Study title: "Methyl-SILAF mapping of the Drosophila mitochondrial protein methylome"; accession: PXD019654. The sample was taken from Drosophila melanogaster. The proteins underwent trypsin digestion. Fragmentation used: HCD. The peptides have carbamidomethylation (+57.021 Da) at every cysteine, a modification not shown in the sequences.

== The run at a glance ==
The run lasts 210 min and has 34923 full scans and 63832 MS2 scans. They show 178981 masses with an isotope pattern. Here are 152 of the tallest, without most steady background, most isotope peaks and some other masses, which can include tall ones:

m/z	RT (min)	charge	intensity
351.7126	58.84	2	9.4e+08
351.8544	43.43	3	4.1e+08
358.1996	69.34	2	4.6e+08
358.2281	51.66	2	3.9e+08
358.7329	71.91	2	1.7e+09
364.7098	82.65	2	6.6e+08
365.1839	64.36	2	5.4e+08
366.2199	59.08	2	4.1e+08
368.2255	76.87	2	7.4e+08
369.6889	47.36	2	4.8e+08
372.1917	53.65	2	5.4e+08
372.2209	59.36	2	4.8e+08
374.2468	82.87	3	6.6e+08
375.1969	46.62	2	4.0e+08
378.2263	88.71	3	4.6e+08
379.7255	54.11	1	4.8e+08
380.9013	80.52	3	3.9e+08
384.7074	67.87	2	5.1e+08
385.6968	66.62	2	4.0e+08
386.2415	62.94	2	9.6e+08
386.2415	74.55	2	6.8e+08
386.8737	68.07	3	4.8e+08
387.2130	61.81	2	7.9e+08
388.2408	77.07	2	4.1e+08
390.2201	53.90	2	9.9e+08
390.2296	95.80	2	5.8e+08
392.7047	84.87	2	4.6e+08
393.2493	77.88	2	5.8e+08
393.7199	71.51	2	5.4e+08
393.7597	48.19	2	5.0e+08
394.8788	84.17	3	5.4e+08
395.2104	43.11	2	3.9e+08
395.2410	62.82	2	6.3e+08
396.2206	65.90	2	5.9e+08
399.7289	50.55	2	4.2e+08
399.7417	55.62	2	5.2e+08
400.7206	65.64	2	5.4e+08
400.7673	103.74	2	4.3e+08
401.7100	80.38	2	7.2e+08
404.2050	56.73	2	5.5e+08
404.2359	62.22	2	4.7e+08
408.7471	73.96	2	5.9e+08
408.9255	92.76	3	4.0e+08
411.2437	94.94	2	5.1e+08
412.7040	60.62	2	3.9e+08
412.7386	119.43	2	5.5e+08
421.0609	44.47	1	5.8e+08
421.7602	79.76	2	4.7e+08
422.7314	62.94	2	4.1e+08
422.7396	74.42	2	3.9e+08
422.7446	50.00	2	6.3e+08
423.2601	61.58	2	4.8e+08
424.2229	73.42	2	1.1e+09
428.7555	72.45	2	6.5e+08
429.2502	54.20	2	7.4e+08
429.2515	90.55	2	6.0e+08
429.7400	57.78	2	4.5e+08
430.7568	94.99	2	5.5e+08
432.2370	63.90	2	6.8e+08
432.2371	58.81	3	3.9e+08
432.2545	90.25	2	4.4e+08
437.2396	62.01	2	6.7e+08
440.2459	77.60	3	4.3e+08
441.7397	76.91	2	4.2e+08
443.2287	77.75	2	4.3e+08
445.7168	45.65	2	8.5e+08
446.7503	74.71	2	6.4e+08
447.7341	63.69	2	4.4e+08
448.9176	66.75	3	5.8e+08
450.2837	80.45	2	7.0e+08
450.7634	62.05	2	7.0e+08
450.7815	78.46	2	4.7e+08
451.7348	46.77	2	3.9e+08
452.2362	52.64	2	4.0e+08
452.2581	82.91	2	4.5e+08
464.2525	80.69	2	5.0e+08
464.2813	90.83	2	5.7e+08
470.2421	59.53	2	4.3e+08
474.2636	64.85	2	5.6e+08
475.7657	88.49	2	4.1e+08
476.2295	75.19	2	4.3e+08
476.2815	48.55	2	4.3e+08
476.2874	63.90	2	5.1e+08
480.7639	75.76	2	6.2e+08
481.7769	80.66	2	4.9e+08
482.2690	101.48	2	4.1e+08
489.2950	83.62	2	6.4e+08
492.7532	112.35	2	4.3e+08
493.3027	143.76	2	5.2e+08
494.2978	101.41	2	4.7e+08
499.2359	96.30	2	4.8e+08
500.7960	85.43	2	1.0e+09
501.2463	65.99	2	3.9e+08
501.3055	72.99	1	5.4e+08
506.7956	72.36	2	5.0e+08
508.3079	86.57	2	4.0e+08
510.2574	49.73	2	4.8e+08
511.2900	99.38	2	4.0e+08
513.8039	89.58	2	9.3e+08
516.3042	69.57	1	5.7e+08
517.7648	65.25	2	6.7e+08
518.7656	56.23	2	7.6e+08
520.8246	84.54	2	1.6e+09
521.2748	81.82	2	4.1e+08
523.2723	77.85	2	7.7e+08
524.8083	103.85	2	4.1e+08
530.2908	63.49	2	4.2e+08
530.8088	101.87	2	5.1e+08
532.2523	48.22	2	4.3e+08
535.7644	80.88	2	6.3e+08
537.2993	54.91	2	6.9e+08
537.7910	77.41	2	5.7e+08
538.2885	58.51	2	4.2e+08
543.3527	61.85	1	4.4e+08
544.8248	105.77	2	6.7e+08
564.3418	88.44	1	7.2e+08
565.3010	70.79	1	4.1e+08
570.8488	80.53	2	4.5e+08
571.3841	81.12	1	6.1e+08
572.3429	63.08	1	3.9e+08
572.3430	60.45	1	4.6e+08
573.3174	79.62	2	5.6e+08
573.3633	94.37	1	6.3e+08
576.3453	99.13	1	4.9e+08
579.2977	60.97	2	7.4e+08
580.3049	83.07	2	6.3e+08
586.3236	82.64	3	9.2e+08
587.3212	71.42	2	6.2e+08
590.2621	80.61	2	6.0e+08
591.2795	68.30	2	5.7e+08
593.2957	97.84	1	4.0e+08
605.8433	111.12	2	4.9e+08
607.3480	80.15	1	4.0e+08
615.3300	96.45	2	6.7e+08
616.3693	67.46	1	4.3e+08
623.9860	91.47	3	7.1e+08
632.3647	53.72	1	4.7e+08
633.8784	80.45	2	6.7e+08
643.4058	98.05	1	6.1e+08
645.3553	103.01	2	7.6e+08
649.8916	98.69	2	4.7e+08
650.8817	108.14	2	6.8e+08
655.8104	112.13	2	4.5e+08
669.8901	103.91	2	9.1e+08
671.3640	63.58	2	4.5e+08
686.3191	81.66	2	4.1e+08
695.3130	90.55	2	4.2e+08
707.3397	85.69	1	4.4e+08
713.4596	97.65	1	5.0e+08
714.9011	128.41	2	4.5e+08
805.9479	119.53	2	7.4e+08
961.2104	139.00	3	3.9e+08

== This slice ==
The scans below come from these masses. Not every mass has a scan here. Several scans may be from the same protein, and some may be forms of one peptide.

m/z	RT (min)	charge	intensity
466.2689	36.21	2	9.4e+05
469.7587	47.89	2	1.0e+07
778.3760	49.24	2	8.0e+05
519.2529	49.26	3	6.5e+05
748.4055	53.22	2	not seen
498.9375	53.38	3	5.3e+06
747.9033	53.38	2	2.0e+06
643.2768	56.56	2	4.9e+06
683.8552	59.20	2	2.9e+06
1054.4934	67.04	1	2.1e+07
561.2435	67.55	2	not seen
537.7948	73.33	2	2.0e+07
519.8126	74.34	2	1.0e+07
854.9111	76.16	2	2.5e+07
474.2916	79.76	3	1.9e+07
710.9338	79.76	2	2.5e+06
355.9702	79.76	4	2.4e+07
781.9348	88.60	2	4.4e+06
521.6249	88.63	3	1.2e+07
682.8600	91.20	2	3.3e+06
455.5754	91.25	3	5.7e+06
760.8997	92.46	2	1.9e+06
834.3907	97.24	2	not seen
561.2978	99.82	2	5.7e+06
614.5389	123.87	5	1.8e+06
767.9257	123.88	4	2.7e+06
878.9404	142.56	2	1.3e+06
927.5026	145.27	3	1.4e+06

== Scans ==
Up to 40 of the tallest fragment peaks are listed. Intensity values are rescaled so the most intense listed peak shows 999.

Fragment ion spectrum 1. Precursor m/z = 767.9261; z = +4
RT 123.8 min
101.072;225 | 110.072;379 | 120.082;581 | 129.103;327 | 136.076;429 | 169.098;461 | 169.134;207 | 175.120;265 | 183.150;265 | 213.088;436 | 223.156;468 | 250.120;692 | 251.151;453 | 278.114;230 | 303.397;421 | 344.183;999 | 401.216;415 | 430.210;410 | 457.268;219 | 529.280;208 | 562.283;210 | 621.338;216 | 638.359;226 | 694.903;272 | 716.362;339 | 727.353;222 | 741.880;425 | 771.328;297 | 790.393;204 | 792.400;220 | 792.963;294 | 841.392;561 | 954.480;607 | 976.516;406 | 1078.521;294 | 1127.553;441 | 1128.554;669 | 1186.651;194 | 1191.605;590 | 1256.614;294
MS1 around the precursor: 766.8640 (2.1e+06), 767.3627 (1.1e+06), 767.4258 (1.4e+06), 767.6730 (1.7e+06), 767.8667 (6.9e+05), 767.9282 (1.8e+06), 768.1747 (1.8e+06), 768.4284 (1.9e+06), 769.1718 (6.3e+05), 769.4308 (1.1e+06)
Peptide call: HIADLAGNKEIILPVPAFNVINGGSHAGNK with an M+2 precursor
Posterior probability: 90%
Protein: Enolase (Eno, P15007)
Peak annotations: [(110.072, "H immonium"), (120.082, "F immonium"), (129.103, "y(1)-H2O"), (223.156, "a(2)"), (251.151, "b(2)"), (430.210, "int. PAFN"), (529.280, "int. PAFNV"), (621.338, "b(6)"), (638.359, "b(12)++"), (694.903, "b(13)++"), (727.353, "y(8)"), (741.880, "y(15)++"), (792.400, "b(8)"), (792.963, "b(15)++"), (841.392, "y(9)"), (954.480, "y(10)"), (1186.651, "y(23)-NH3++")]

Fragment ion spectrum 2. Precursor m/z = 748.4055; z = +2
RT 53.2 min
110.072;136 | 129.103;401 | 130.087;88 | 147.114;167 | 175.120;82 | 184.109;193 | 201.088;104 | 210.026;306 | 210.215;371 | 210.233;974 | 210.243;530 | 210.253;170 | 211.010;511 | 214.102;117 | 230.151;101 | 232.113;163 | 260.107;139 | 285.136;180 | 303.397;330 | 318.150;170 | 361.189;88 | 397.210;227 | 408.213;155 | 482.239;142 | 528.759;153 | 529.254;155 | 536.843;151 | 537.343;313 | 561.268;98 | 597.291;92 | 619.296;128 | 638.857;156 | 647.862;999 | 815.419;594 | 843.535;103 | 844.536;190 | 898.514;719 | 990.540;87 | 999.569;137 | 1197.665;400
Peptide call: EAPPTTPTSPVNRK with an M+1 precursor
Posterior probability: 90%
Protein: Large ribosomal subunit protein bL19m (mRpL19, Q9VHN6)
Peak annotations: [(129.103, "y(1)-H2O"), (130.087, "y(1)-NH3"), (147.114, "y(1)"), (201.088, "b(2)"), (397.210, "int. PPTT"), (597.291, "b(6)"), (638.857, "y(12)-H2O++"), (647.862, "y(12)++"), (898.514, "y(8)"), (999.569, "y(9)"), (1197.665, "y(11)")]

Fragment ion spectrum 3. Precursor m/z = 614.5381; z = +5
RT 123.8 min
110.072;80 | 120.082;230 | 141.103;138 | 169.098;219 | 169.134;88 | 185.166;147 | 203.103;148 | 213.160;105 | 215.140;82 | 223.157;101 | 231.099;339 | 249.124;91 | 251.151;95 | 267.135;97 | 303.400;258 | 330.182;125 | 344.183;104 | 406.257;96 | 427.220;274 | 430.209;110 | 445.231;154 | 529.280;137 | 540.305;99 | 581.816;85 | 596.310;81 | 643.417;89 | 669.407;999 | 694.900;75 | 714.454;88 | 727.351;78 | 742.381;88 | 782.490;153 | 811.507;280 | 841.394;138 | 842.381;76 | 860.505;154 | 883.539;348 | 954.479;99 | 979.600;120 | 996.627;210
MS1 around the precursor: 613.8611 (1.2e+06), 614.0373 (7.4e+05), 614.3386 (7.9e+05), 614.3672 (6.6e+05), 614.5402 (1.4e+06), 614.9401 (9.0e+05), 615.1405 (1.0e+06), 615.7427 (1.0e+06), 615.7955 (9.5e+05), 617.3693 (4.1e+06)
Peptide call: HIADLAGNKEIILPVPAFNVINGGSHAGNK with an M+2 precursor
Posterior probability: 30%
Not ruled out: HIADLAGNKEIILPVPAFN[+0.9840]VINGGSHAGNK with an M+1 precursor (25%); something unlisted (45%)
A deamidated peptide is hard to tell from a heavier isotope of the unmodified one.
Protein: Enolase (Eno, P15007), if the peptide is right
Peak annotations under the best match: [(110.072, "H immonium"), (120.082, "F immonium"), (223.157, "a(2)"), (251.151, "b(2)"), (581.816, "b(11)++"), (694.900, "b(13)++"), (727.351, "y(8)"), (841.394, "y(9)"), (954.479, "y(10)")]

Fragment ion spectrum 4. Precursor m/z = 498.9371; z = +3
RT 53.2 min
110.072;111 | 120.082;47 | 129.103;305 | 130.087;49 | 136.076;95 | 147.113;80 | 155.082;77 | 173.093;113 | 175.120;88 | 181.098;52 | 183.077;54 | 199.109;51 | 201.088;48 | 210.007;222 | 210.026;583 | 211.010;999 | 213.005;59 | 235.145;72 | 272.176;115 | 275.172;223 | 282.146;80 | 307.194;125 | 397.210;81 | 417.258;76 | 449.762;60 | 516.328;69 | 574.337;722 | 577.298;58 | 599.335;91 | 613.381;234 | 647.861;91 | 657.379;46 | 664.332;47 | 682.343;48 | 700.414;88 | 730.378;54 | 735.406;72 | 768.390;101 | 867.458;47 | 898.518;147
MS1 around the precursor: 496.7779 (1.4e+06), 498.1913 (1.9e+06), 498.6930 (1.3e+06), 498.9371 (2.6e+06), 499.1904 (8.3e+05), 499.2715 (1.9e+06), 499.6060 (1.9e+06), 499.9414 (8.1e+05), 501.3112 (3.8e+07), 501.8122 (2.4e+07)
Peptide call: EAPPTTPTSPVNRK
Posterior probability: 99%
Protein: Large ribosomal subunit protein bL19m (mRpL19, Q9VHN6)
Peak annotations: [(129.103, "y(1)-H2O"), (130.087, "y(1)-NH3"), (147.113, "y(1)"), (173.093, "a(2)"), (183.077, "b(2)-H2O"), (201.088, "b(2)"), (307.194, "y(5)++"), (397.210, "int. PPTT"), (417.258, "y(3)"), (449.762, "y(8)++"), (516.328, "y(4)"), (599.335, "y(11)++"), (613.381, "y(5)"), (647.861, "y(12)++"), (700.414, "y(6)"), (898.518, "y(8)")]

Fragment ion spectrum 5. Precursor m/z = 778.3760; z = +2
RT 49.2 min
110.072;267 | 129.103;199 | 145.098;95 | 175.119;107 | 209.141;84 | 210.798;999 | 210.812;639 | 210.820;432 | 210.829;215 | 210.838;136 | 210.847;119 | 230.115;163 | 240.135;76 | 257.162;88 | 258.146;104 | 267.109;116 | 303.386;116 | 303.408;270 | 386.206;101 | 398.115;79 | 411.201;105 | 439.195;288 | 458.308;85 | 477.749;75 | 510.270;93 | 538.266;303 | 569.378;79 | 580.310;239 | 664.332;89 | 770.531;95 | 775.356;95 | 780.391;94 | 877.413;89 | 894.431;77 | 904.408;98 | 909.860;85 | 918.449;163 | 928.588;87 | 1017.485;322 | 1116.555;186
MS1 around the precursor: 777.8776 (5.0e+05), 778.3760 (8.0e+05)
Peptide call: TAEHVIENQEEQK with an M+1 precursor
Posterior probability: 90%
Protein: Large ribosomal subunit protein bL19m (mRpL19, Q9VHN6)
Peak annotations: [(110.072, "H immonium"), (129.103, "y(1)-H2O"), (145.098, "a(2)"), (257.162, "y(2)-H2O"), (258.146, "y(2)-NH3"), (386.206, "y(3)-H2O"), (411.201, "a(4)"), (439.195, "b(4)"), (510.270, "a(5)"), (538.266, "b(5)"), (775.356, "y(6)"), (780.391, "b(7)"), (877.413, "b(8)-NH3"), (894.431, "b(8)"), (904.408, "y(7)"), (1017.485, "y(8)"), (1116.555, "y(9)")]

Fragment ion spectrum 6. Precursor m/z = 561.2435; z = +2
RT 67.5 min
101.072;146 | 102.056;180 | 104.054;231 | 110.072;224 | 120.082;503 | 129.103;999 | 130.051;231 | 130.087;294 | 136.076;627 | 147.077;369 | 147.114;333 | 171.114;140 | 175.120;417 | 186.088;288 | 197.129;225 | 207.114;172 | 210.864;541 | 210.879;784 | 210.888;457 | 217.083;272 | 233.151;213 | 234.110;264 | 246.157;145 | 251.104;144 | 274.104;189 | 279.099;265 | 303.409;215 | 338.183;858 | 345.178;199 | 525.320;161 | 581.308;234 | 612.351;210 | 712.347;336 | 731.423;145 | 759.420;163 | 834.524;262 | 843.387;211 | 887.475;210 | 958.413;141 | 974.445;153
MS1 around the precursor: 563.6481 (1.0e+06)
Peptide call: YDMMKDYR
Posterior probability: 99%
Protein: Large ribosomal subunit protein bL19m (mRpL19, Q9VHN6)
Peak annotations: [(104.054, "M immonium"), (136.076, "Y immonium"), (175.120, "y(1)"), (251.104, "a(2)"), (279.099, "b(2)"), (338.183, "y(2)"), (581.308, "y(4)"), (712.347, "y(5)"), (843.387, "y(6)"), (958.413, "y(7)")]

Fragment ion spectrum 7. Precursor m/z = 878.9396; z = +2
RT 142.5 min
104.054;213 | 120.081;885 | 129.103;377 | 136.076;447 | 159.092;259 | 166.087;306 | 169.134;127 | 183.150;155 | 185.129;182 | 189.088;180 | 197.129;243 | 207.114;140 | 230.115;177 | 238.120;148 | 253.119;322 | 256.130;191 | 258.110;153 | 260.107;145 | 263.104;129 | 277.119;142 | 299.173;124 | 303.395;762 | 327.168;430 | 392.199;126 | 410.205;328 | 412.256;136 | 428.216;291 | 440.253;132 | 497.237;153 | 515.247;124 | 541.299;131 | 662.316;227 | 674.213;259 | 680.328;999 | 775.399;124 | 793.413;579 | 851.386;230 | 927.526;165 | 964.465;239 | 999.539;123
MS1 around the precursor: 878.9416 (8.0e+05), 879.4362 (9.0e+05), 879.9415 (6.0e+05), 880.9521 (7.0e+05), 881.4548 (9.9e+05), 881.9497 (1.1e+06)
Peptide call: LAMQEFMILPTGATSF
Posterior probability: 90%
Protein: Enolase (Eno, P15007)
Peak annotations: [(104.054, "M immonium"), (120.081, "F immonium"), (166.087, "y(1)"), (185.129, "b(2)"), (189.088, "int. TS"), (230.115, "int. TGA"), (238.120, "int. PTG-H2O"), (253.119, "y(2)"), (256.130, "int. PTG"), (258.110, "int. QE"), (260.107, "int. MQ"), (277.119, "int. EF"), (327.168, "int. PTGA"), (392.199, "int. FMI"), (428.216, "int. PTGAT"), (515.247, "int. PTGATS"), (662.316, "y(7)-H2O"), (680.328, "y(7)"), (775.399, "y(8)-H2O"), (793.413, "y(8)"), (851.386, "b(7)"), (964.465, "b(8)")]

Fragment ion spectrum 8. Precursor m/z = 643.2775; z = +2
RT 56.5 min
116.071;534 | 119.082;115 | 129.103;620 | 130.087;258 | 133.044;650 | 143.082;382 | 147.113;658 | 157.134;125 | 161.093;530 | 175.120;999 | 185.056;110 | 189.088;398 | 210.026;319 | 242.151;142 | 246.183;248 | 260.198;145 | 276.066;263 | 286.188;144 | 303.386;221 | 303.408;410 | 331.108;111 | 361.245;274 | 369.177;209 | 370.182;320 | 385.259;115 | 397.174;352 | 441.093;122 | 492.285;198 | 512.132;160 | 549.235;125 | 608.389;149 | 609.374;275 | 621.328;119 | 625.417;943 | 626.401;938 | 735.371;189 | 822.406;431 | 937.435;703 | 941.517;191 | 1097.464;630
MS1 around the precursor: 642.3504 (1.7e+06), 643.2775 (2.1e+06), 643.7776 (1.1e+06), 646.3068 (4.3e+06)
Peptide call: STCDSNEMTIK
Posterior probability: 99%
Protein: Enolase (Eno, P15007)
Peak annotations: [(129.103, "y(1)-H2O"), (130.087, "y(1)-NH3"), (133.044, "C(cam) immonium"), (147.113, "y(1)"), (161.093, "a(2)"), (189.088, "b(2)"), (260.198, "y(2)"), (331.108, "b(3)-H2O"), (361.245, "y(3)"), (492.285, "y(4)"), (549.235, "y(9)++"), (621.328, "y(5)"), (735.371, "y(6)"), (822.406, "y(7)"), (937.435, "y(8)"), (1097.464, "y(9)")]

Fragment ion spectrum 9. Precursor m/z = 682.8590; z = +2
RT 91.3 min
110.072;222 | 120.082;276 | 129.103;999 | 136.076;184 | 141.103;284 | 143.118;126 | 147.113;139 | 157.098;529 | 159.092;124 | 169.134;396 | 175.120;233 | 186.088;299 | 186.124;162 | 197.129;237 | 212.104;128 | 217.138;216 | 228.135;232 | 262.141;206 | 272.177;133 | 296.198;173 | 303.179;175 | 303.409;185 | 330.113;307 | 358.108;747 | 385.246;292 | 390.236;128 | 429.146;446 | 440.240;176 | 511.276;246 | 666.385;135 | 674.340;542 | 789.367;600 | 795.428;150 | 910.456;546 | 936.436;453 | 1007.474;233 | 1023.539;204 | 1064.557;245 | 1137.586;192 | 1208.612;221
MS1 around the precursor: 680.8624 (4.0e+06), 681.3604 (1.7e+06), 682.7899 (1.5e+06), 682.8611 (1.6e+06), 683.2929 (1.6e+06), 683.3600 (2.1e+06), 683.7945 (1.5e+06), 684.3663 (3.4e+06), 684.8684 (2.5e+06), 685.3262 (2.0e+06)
Peptide call: GVANIDEYLKDK
Posterior probability: 99%
Protein: Large ribosomal subunit protein bL19m (mRpL19, Q9VHN6)
Peak annotations: [(129.103, "a(2)"), (136.076, "Y immonium"), (147.113, "y(1)"), (157.098, "b(2)"), (228.135, "b(3)"), (262.141, "y(2)"), (390.236, "y(3)"), (666.385, "y(5)"), (674.340, "p-NH3++"), (795.428, "y(6)"), (910.456, "y(7)"), (1023.539, "y(8)"), (1137.586, "y(9)"), (1208.612, "y(10)")]

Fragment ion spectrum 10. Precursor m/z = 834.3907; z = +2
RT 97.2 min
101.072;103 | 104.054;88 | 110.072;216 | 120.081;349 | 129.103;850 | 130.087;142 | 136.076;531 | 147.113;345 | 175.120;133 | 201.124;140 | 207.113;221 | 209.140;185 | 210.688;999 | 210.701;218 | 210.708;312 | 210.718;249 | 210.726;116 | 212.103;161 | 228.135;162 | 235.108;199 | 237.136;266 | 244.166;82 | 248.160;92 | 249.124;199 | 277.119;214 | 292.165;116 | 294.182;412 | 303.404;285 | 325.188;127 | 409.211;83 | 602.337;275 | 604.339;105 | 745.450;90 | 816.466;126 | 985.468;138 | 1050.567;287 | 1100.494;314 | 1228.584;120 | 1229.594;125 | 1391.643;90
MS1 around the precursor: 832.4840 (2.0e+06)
Peptide call: EFYKDGQYDLDFK
Posterior probability: 99%
Protein: Enolase (Eno, P15007)
Peak annotations: [(101.072, "Q immonium"), (120.081, "F immonium"), (129.103, "y(1)-H2O"), (130.087, "y(1)-NH3"), (136.076, "Y immonium"), (147.113, "y(1)"), (249.124, "a(2)"), (277.119, "b(2)"), (294.182, "y(2)"), (409.211, "y(3)"), (985.468, "y(8)"), (1100.494, "y(9)"), (1228.584, "y(10)"), (1229.594, "y(10) isotope"), (1391.643, "y(11)")]

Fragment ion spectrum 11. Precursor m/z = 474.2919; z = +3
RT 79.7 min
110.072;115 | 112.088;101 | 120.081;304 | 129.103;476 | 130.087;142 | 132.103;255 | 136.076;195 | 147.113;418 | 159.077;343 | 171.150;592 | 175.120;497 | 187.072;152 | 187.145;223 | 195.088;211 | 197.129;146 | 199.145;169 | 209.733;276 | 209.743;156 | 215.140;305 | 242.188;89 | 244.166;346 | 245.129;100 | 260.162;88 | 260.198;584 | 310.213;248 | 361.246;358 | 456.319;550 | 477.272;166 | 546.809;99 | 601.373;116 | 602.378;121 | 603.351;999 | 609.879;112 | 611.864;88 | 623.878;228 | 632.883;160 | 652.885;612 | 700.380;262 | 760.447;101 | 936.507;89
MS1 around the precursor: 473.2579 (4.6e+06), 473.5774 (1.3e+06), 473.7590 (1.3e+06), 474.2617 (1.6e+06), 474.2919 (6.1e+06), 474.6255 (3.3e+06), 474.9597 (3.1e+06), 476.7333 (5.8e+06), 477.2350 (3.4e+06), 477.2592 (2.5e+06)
Peptide call: VVLRPRPWLER
Posterior probability: 90%
Protein: Large ribosomal subunit protein bL19m (mRpL19, Q9VHN6)
Peak annotations: [(112.088, "R-NH3 immonium"), (171.150, "a(2)"), (175.120, "y(1)"), (199.145, "b(2)"), (361.246, "b(6)++"), (477.272, "y(7)++"), (546.809, "y(8)-NH3++"), (603.351, "y(9)-NH3++"), (611.864, "y(9)++"), (623.878, "b(10)++"), (652.885, "y(10)-NH3++"), (700.380, "y(5)"), (936.507, "y(7)-NH3")]

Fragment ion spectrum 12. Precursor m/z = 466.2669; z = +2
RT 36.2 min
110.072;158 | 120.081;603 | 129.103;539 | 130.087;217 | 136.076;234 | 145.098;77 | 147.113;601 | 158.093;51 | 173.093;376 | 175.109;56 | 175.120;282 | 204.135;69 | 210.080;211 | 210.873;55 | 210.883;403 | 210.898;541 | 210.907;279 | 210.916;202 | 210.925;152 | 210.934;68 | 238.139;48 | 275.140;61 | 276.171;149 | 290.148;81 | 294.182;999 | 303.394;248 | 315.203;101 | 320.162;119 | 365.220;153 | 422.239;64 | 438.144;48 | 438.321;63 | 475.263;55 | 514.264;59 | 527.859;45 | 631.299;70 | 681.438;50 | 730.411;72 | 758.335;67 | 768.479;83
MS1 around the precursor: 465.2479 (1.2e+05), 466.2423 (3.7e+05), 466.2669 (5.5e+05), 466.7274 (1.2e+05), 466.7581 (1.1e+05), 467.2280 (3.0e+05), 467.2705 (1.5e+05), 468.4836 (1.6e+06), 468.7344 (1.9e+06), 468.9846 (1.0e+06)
Peptide call: no reliable match

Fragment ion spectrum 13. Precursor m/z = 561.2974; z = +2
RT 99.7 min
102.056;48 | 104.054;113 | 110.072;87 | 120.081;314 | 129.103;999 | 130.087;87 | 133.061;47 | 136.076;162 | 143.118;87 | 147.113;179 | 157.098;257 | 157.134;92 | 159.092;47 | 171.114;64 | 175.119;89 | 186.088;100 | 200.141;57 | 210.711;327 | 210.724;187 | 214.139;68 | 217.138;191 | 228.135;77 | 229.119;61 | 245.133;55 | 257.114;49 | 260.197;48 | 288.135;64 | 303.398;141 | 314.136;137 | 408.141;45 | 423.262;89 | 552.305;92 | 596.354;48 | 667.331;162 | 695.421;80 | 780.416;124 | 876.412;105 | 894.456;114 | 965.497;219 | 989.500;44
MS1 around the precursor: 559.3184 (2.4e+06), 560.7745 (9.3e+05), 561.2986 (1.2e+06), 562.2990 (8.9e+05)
Compared with scan 9, this peptide measures about 243.12 Da lighter. Shared peaks include that scan's b(2), b(3) and y(1). Moved by the same mass: that scan's y(5) to 423.262 (y(3) here), y(6) to 552.305 (y(4) here), y(7) to 667.331 (y(5) here), y(8) to 780.416 (y(6) here), y(9) to 894.456 (y(7) here).
Peptide call: GVANIDEYLK
Posterior probability: 99%
Protein: Large ribosomal subunit protein bL19m (mRpL19, Q9VHN6)
Peak annotations: [(102.056, "E immonium"), (129.103, "a(2)"), (130.087, "y(1)-NH3"), (136.076, "Y immonium"), (143.118, "int. VA-CO"), (147.113, "y(1)"), (157.098, "b(2)"), (171.114, "int. VA"), (186.088, "int. AN"), (200.141, "a(3)"), (228.135, "b(3)"), (229.119, "int. ID"), (260.197, "y(2)"), (408.141, "int. DEY"), (423.262, "y(3)"), (552.305, "y(4)"), (667.331, "y(5)"), (780.416, "y(6)"), (894.456, "y(7)"), (965.497, "y(8)")]

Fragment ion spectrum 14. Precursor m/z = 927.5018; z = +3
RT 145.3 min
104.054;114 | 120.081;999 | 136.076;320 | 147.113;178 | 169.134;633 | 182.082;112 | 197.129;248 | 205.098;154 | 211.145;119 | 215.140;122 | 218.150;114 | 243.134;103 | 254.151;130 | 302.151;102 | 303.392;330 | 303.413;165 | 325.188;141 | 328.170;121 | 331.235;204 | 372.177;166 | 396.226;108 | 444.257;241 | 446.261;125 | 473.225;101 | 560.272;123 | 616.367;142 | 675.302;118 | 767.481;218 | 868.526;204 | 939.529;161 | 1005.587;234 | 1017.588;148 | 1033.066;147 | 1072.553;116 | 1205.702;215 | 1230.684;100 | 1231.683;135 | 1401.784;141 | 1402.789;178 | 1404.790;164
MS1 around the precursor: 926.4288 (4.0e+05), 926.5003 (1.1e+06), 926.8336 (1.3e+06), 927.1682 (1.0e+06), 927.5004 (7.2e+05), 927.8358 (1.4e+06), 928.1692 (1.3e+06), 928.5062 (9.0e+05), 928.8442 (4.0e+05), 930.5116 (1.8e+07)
Peptide call: MTLEEIWPLADYITVHTPLIPATR
Posterior probability: 90%
Protein: GH03305p (Phgdh, Q9VKI8)
Peak annotations: [(104.054, "M immonium"), (136.076, "Y immonium"), (205.098, "a(2)"), (328.170, "b(3)-H2O"), (372.177, "int. LEE"), (444.257, "y(4)"), (473.225, "int. TLEE"), (560.272, "int. PLADY"), (767.481, "y(7)"), (868.526, "y(8)"), (939.529, "y(17)++"), (1005.587, "y(9)"), (1205.702, "y(11)")]

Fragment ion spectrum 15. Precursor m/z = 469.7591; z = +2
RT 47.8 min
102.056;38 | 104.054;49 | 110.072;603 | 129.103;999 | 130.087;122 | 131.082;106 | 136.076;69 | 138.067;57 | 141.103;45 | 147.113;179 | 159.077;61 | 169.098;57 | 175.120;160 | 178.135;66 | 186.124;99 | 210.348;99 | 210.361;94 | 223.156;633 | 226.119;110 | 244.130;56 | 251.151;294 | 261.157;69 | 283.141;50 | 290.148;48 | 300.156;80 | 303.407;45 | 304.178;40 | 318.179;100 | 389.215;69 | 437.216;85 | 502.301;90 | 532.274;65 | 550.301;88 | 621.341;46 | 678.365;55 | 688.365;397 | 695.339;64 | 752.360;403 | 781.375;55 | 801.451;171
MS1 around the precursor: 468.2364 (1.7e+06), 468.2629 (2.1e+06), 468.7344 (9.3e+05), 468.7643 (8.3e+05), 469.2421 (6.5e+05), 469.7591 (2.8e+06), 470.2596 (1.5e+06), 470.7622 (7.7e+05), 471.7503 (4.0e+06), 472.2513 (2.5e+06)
Peptide call: HIADLAGNK
Posterior probability: 99%
Protein: Enolase (Eno, P15007)
Peak annotations: [(110.072, "H immonium"), (129.103, "y(1)-H2O"), (130.087, "y(1)-NH3"), (147.113, "y(1)"), (223.156, "a(2)"), (244.130, "y(2)-NH3"), (251.151, "b(2)"), (261.157, "y(2)"), (300.156, "int. IAD"), (304.178, "b(3)-H2O"), (318.179, "y(3)"), (389.215, "y(4)"), (437.216, "b(4)"), (502.301, "y(5)"), (550.301, "b(5)"), (621.341, "b(6)"), (678.365, "b(7)"), (688.365, "y(7)"), (801.451, "y(8)")]

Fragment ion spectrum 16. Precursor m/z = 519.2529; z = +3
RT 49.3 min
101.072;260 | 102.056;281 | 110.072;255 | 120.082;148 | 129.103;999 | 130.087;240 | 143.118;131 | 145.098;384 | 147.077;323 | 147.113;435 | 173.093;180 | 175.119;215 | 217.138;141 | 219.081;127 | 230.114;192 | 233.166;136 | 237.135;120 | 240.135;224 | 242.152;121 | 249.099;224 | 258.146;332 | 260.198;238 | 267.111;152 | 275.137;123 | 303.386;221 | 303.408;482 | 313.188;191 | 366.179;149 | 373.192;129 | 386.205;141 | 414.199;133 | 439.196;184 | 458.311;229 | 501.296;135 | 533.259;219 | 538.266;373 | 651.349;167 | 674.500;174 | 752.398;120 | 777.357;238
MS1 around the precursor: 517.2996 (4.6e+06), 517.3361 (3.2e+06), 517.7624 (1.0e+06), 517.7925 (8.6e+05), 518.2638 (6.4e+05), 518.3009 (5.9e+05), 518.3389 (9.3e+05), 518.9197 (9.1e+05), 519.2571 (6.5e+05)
Peptide call: TAEHVIENQEEQK with an M+1 precursor
Posterior probability: 95%
Protein: Large ribosomal subunit protein bL19m (mRpL19, Q9VHN6)
Peak annotations: [(101.072, "Q immonium"), (102.056, "E immonium"), (110.072, "H immonium"), (129.103, "y(1)-H2O"), (130.087, "y(1)-NH3"), (145.098, "a(2)"), (147.113, "y(1)"), (173.093, "b(2)"), (258.146, "y(2)-NH3"), (366.179, "int. EHV"), (386.205, "y(3)-H2O"), (439.196, "b(4)"), (533.259, "y(4)"), (538.266, "b(5)"), (651.349, "b(6)")]

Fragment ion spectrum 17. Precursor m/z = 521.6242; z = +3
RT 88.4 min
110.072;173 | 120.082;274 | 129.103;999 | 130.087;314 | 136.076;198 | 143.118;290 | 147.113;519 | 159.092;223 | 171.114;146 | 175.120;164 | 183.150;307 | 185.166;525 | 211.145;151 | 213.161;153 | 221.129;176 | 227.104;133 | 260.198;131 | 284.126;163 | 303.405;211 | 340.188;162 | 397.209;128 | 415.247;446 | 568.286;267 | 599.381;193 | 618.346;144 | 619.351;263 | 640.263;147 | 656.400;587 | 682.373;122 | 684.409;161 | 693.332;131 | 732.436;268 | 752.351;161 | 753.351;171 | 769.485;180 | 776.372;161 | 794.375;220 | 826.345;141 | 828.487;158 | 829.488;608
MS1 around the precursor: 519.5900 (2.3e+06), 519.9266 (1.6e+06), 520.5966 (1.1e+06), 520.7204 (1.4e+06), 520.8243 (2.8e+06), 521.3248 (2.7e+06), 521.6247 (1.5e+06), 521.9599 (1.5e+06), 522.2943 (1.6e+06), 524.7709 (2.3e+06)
Peptide call: AVGHVNDTLGPELIK
Posterior probability: 99%
Protein: Enolase (Eno, P15007)
Peak annotations: [(110.072, "H immonium"), (129.103, "y(1)-H2O"), (130.087, "y(1)-NH3"), (143.118, "a(2)"), (147.113, "y(1)"), (171.114, "b(2)"), (260.198, "y(2)"), (284.126, "int. GPE"), (340.188, "int. PEL"), (397.209, "int. LGPE"), (599.381, "y(5)"), (656.400, "y(6)"), (693.332, "b(7)"), (769.485, "y(7)"), (776.372, "b(8)-H2O"), (794.375, "b(8)")]

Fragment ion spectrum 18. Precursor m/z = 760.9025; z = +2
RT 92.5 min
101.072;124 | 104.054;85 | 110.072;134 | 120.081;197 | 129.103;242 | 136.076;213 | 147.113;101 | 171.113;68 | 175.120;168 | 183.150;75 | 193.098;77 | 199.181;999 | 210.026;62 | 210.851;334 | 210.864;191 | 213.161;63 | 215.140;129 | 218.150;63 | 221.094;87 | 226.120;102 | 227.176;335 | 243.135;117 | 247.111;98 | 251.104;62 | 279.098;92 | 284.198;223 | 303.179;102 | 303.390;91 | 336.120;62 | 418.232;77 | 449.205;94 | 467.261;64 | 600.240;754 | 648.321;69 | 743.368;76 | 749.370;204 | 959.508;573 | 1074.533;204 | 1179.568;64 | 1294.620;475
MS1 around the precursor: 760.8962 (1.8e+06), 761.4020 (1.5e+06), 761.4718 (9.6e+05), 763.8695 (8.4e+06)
Peptide call: IIGYDPITTEAEAK
Posterior probability: 99%
Protein: GH03305p (Phgdh, Q9VKI8)
Peak annotations: [(129.103, "y(1)-H2O"), (136.076, "Y immonium"), (147.113, "y(1)"), (171.113, "int. IG"), (193.098, "int. GY-CO"), (199.181, "a(2)"), (215.140, "int. IT"), (218.150, "y(2)"), (221.094, "int. GY"), (227.176, "b(2)"), (251.104, "int. YD-CO"), (279.098, "int. YD"), (284.198, "b(3)"), (336.120, "int. GYD"), (418.232, "y(4)"), (449.205, "int. IGYD"), (648.321, "y(6)"), (749.370, "y(7)"), (959.508, "y(9)"), (1074.533, "y(10)"), (1294.620, "y(12)")]

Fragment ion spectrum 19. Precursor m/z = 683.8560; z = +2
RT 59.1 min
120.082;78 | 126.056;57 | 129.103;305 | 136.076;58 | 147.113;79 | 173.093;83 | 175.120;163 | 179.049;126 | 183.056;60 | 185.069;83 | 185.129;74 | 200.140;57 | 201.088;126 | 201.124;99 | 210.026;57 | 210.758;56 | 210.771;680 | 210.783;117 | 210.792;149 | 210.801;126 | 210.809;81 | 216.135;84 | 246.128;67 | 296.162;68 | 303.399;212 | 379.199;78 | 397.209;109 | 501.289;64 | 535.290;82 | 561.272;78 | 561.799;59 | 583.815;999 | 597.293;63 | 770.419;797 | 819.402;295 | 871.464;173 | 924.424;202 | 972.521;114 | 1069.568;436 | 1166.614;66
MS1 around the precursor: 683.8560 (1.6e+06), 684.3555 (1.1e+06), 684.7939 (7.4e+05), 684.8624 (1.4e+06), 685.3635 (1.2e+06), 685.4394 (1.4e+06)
Relative to scan 4, this peptide measures about 128.09 Da lighter. Shared peaks include that scan's b(2). Moved by the same mass, divided by the ion's charge: that scan's y(8) to 770.419 (y(7) here), y(11)++ to 535.290 (y(10)++ here), y(12)++ to 583.815 (y(11)++ here).
Peptide call: EAPPTTPTSPVNR
Posterior probability: 99%
Protein: Large ribosomal subunit protein bL19m (mRpL19, Q9VHN6)
Peak annotations: [(173.093, "a(2)"), (175.120, "y(1)"), (201.088, "b(2)"), (296.162, "int. PPT"), (397.209, "int. PPTT"), (535.290, "y(10)++"), (583.815, "y(11)++"), (597.293, "b(6)"), (770.419, "y(7)"), (871.464, "y(8)"), (972.521, "y(9)"), (1069.568, "y(10)"), (1166.614, "y(11)")]

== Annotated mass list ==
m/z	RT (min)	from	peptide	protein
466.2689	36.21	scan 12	unassigned	-
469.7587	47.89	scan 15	HIADLAGNK	Eno
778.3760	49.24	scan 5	TAEHVIENQEEQK with an M+1 precursor	mRpL19
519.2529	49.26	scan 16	TAEHVIENQEEQK with an M+1 precursor	mRpL19
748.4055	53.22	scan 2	EAPPTTPTSPVNRK with an M+1 precursor	mRpL19
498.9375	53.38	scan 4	EAPPTTPTSPVNRK	mRpL19
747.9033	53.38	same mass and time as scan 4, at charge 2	EAPPTTPTSPVNRK	mRpL19
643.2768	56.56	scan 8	STCDSNEMTIK	Eno
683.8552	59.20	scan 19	EAPPTTPTSPVNR	mRpL19
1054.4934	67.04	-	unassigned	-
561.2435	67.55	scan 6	YDMMKDYR	mRpL19
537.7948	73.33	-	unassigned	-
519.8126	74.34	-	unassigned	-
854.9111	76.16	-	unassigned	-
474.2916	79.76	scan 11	VVLRPRPWLER	mRpL19
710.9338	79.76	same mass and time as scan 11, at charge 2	VVLRPRPWLER	mRpL19
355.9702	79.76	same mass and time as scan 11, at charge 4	VVLRPRPWLER	mRpL19
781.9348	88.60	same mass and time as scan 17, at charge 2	AVGHVNDTLGPELIK	Eno
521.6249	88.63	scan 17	AVGHVNDTLGPELIK	Eno
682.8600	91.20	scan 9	GVANIDEYLKDK	mRpL19
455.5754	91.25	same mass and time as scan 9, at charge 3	GVANIDEYLKDK	mRpL19
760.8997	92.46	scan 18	IIGYDPITTEAEAK	Phgdh
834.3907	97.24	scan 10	EFYKDGQYDLDFK	Eno
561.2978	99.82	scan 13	GVANIDEYLK	mRpL19
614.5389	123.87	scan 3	HIADLAGNKEIILPVPAFNVINGGSHAGNK with an M+2 precursor (only a guess)	Eno, if the peptide is right
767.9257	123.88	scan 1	HIADLAGNKEIILPVPAFNVINGGSHAGNK with an M+2 precursor	Eno
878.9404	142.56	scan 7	LAMQEFMILPTGATSF	Eno
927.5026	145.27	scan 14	MTLEEIWPLADYITVHTPLIPATR	Phgdh

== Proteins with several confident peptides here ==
- Scans 1, 7, 8, 10, 15 and 17: 6 peptides of Enolase (Eno, P15007). These scans cover residues 61-71, 132-146, 200-245 and 317-329 of its 500 residues. Scan 3 may belong here too.
- Scans 2, 4, 5, 6, 9, 11, 13, 16 and 19: 7 peptides of Large ribosomal subunit protein bL19m (mRpL19, Q9VHN6). These scans cover residues 28-40, 42-55, 213-223, 231-242 and 257-264 of its 306 residues.
- Scans 14 and 18: 2 peptides of GH03305p (Phgdh, Q9VKI8). These scans cover residues 171-184 and 191-214 of its 332 residues.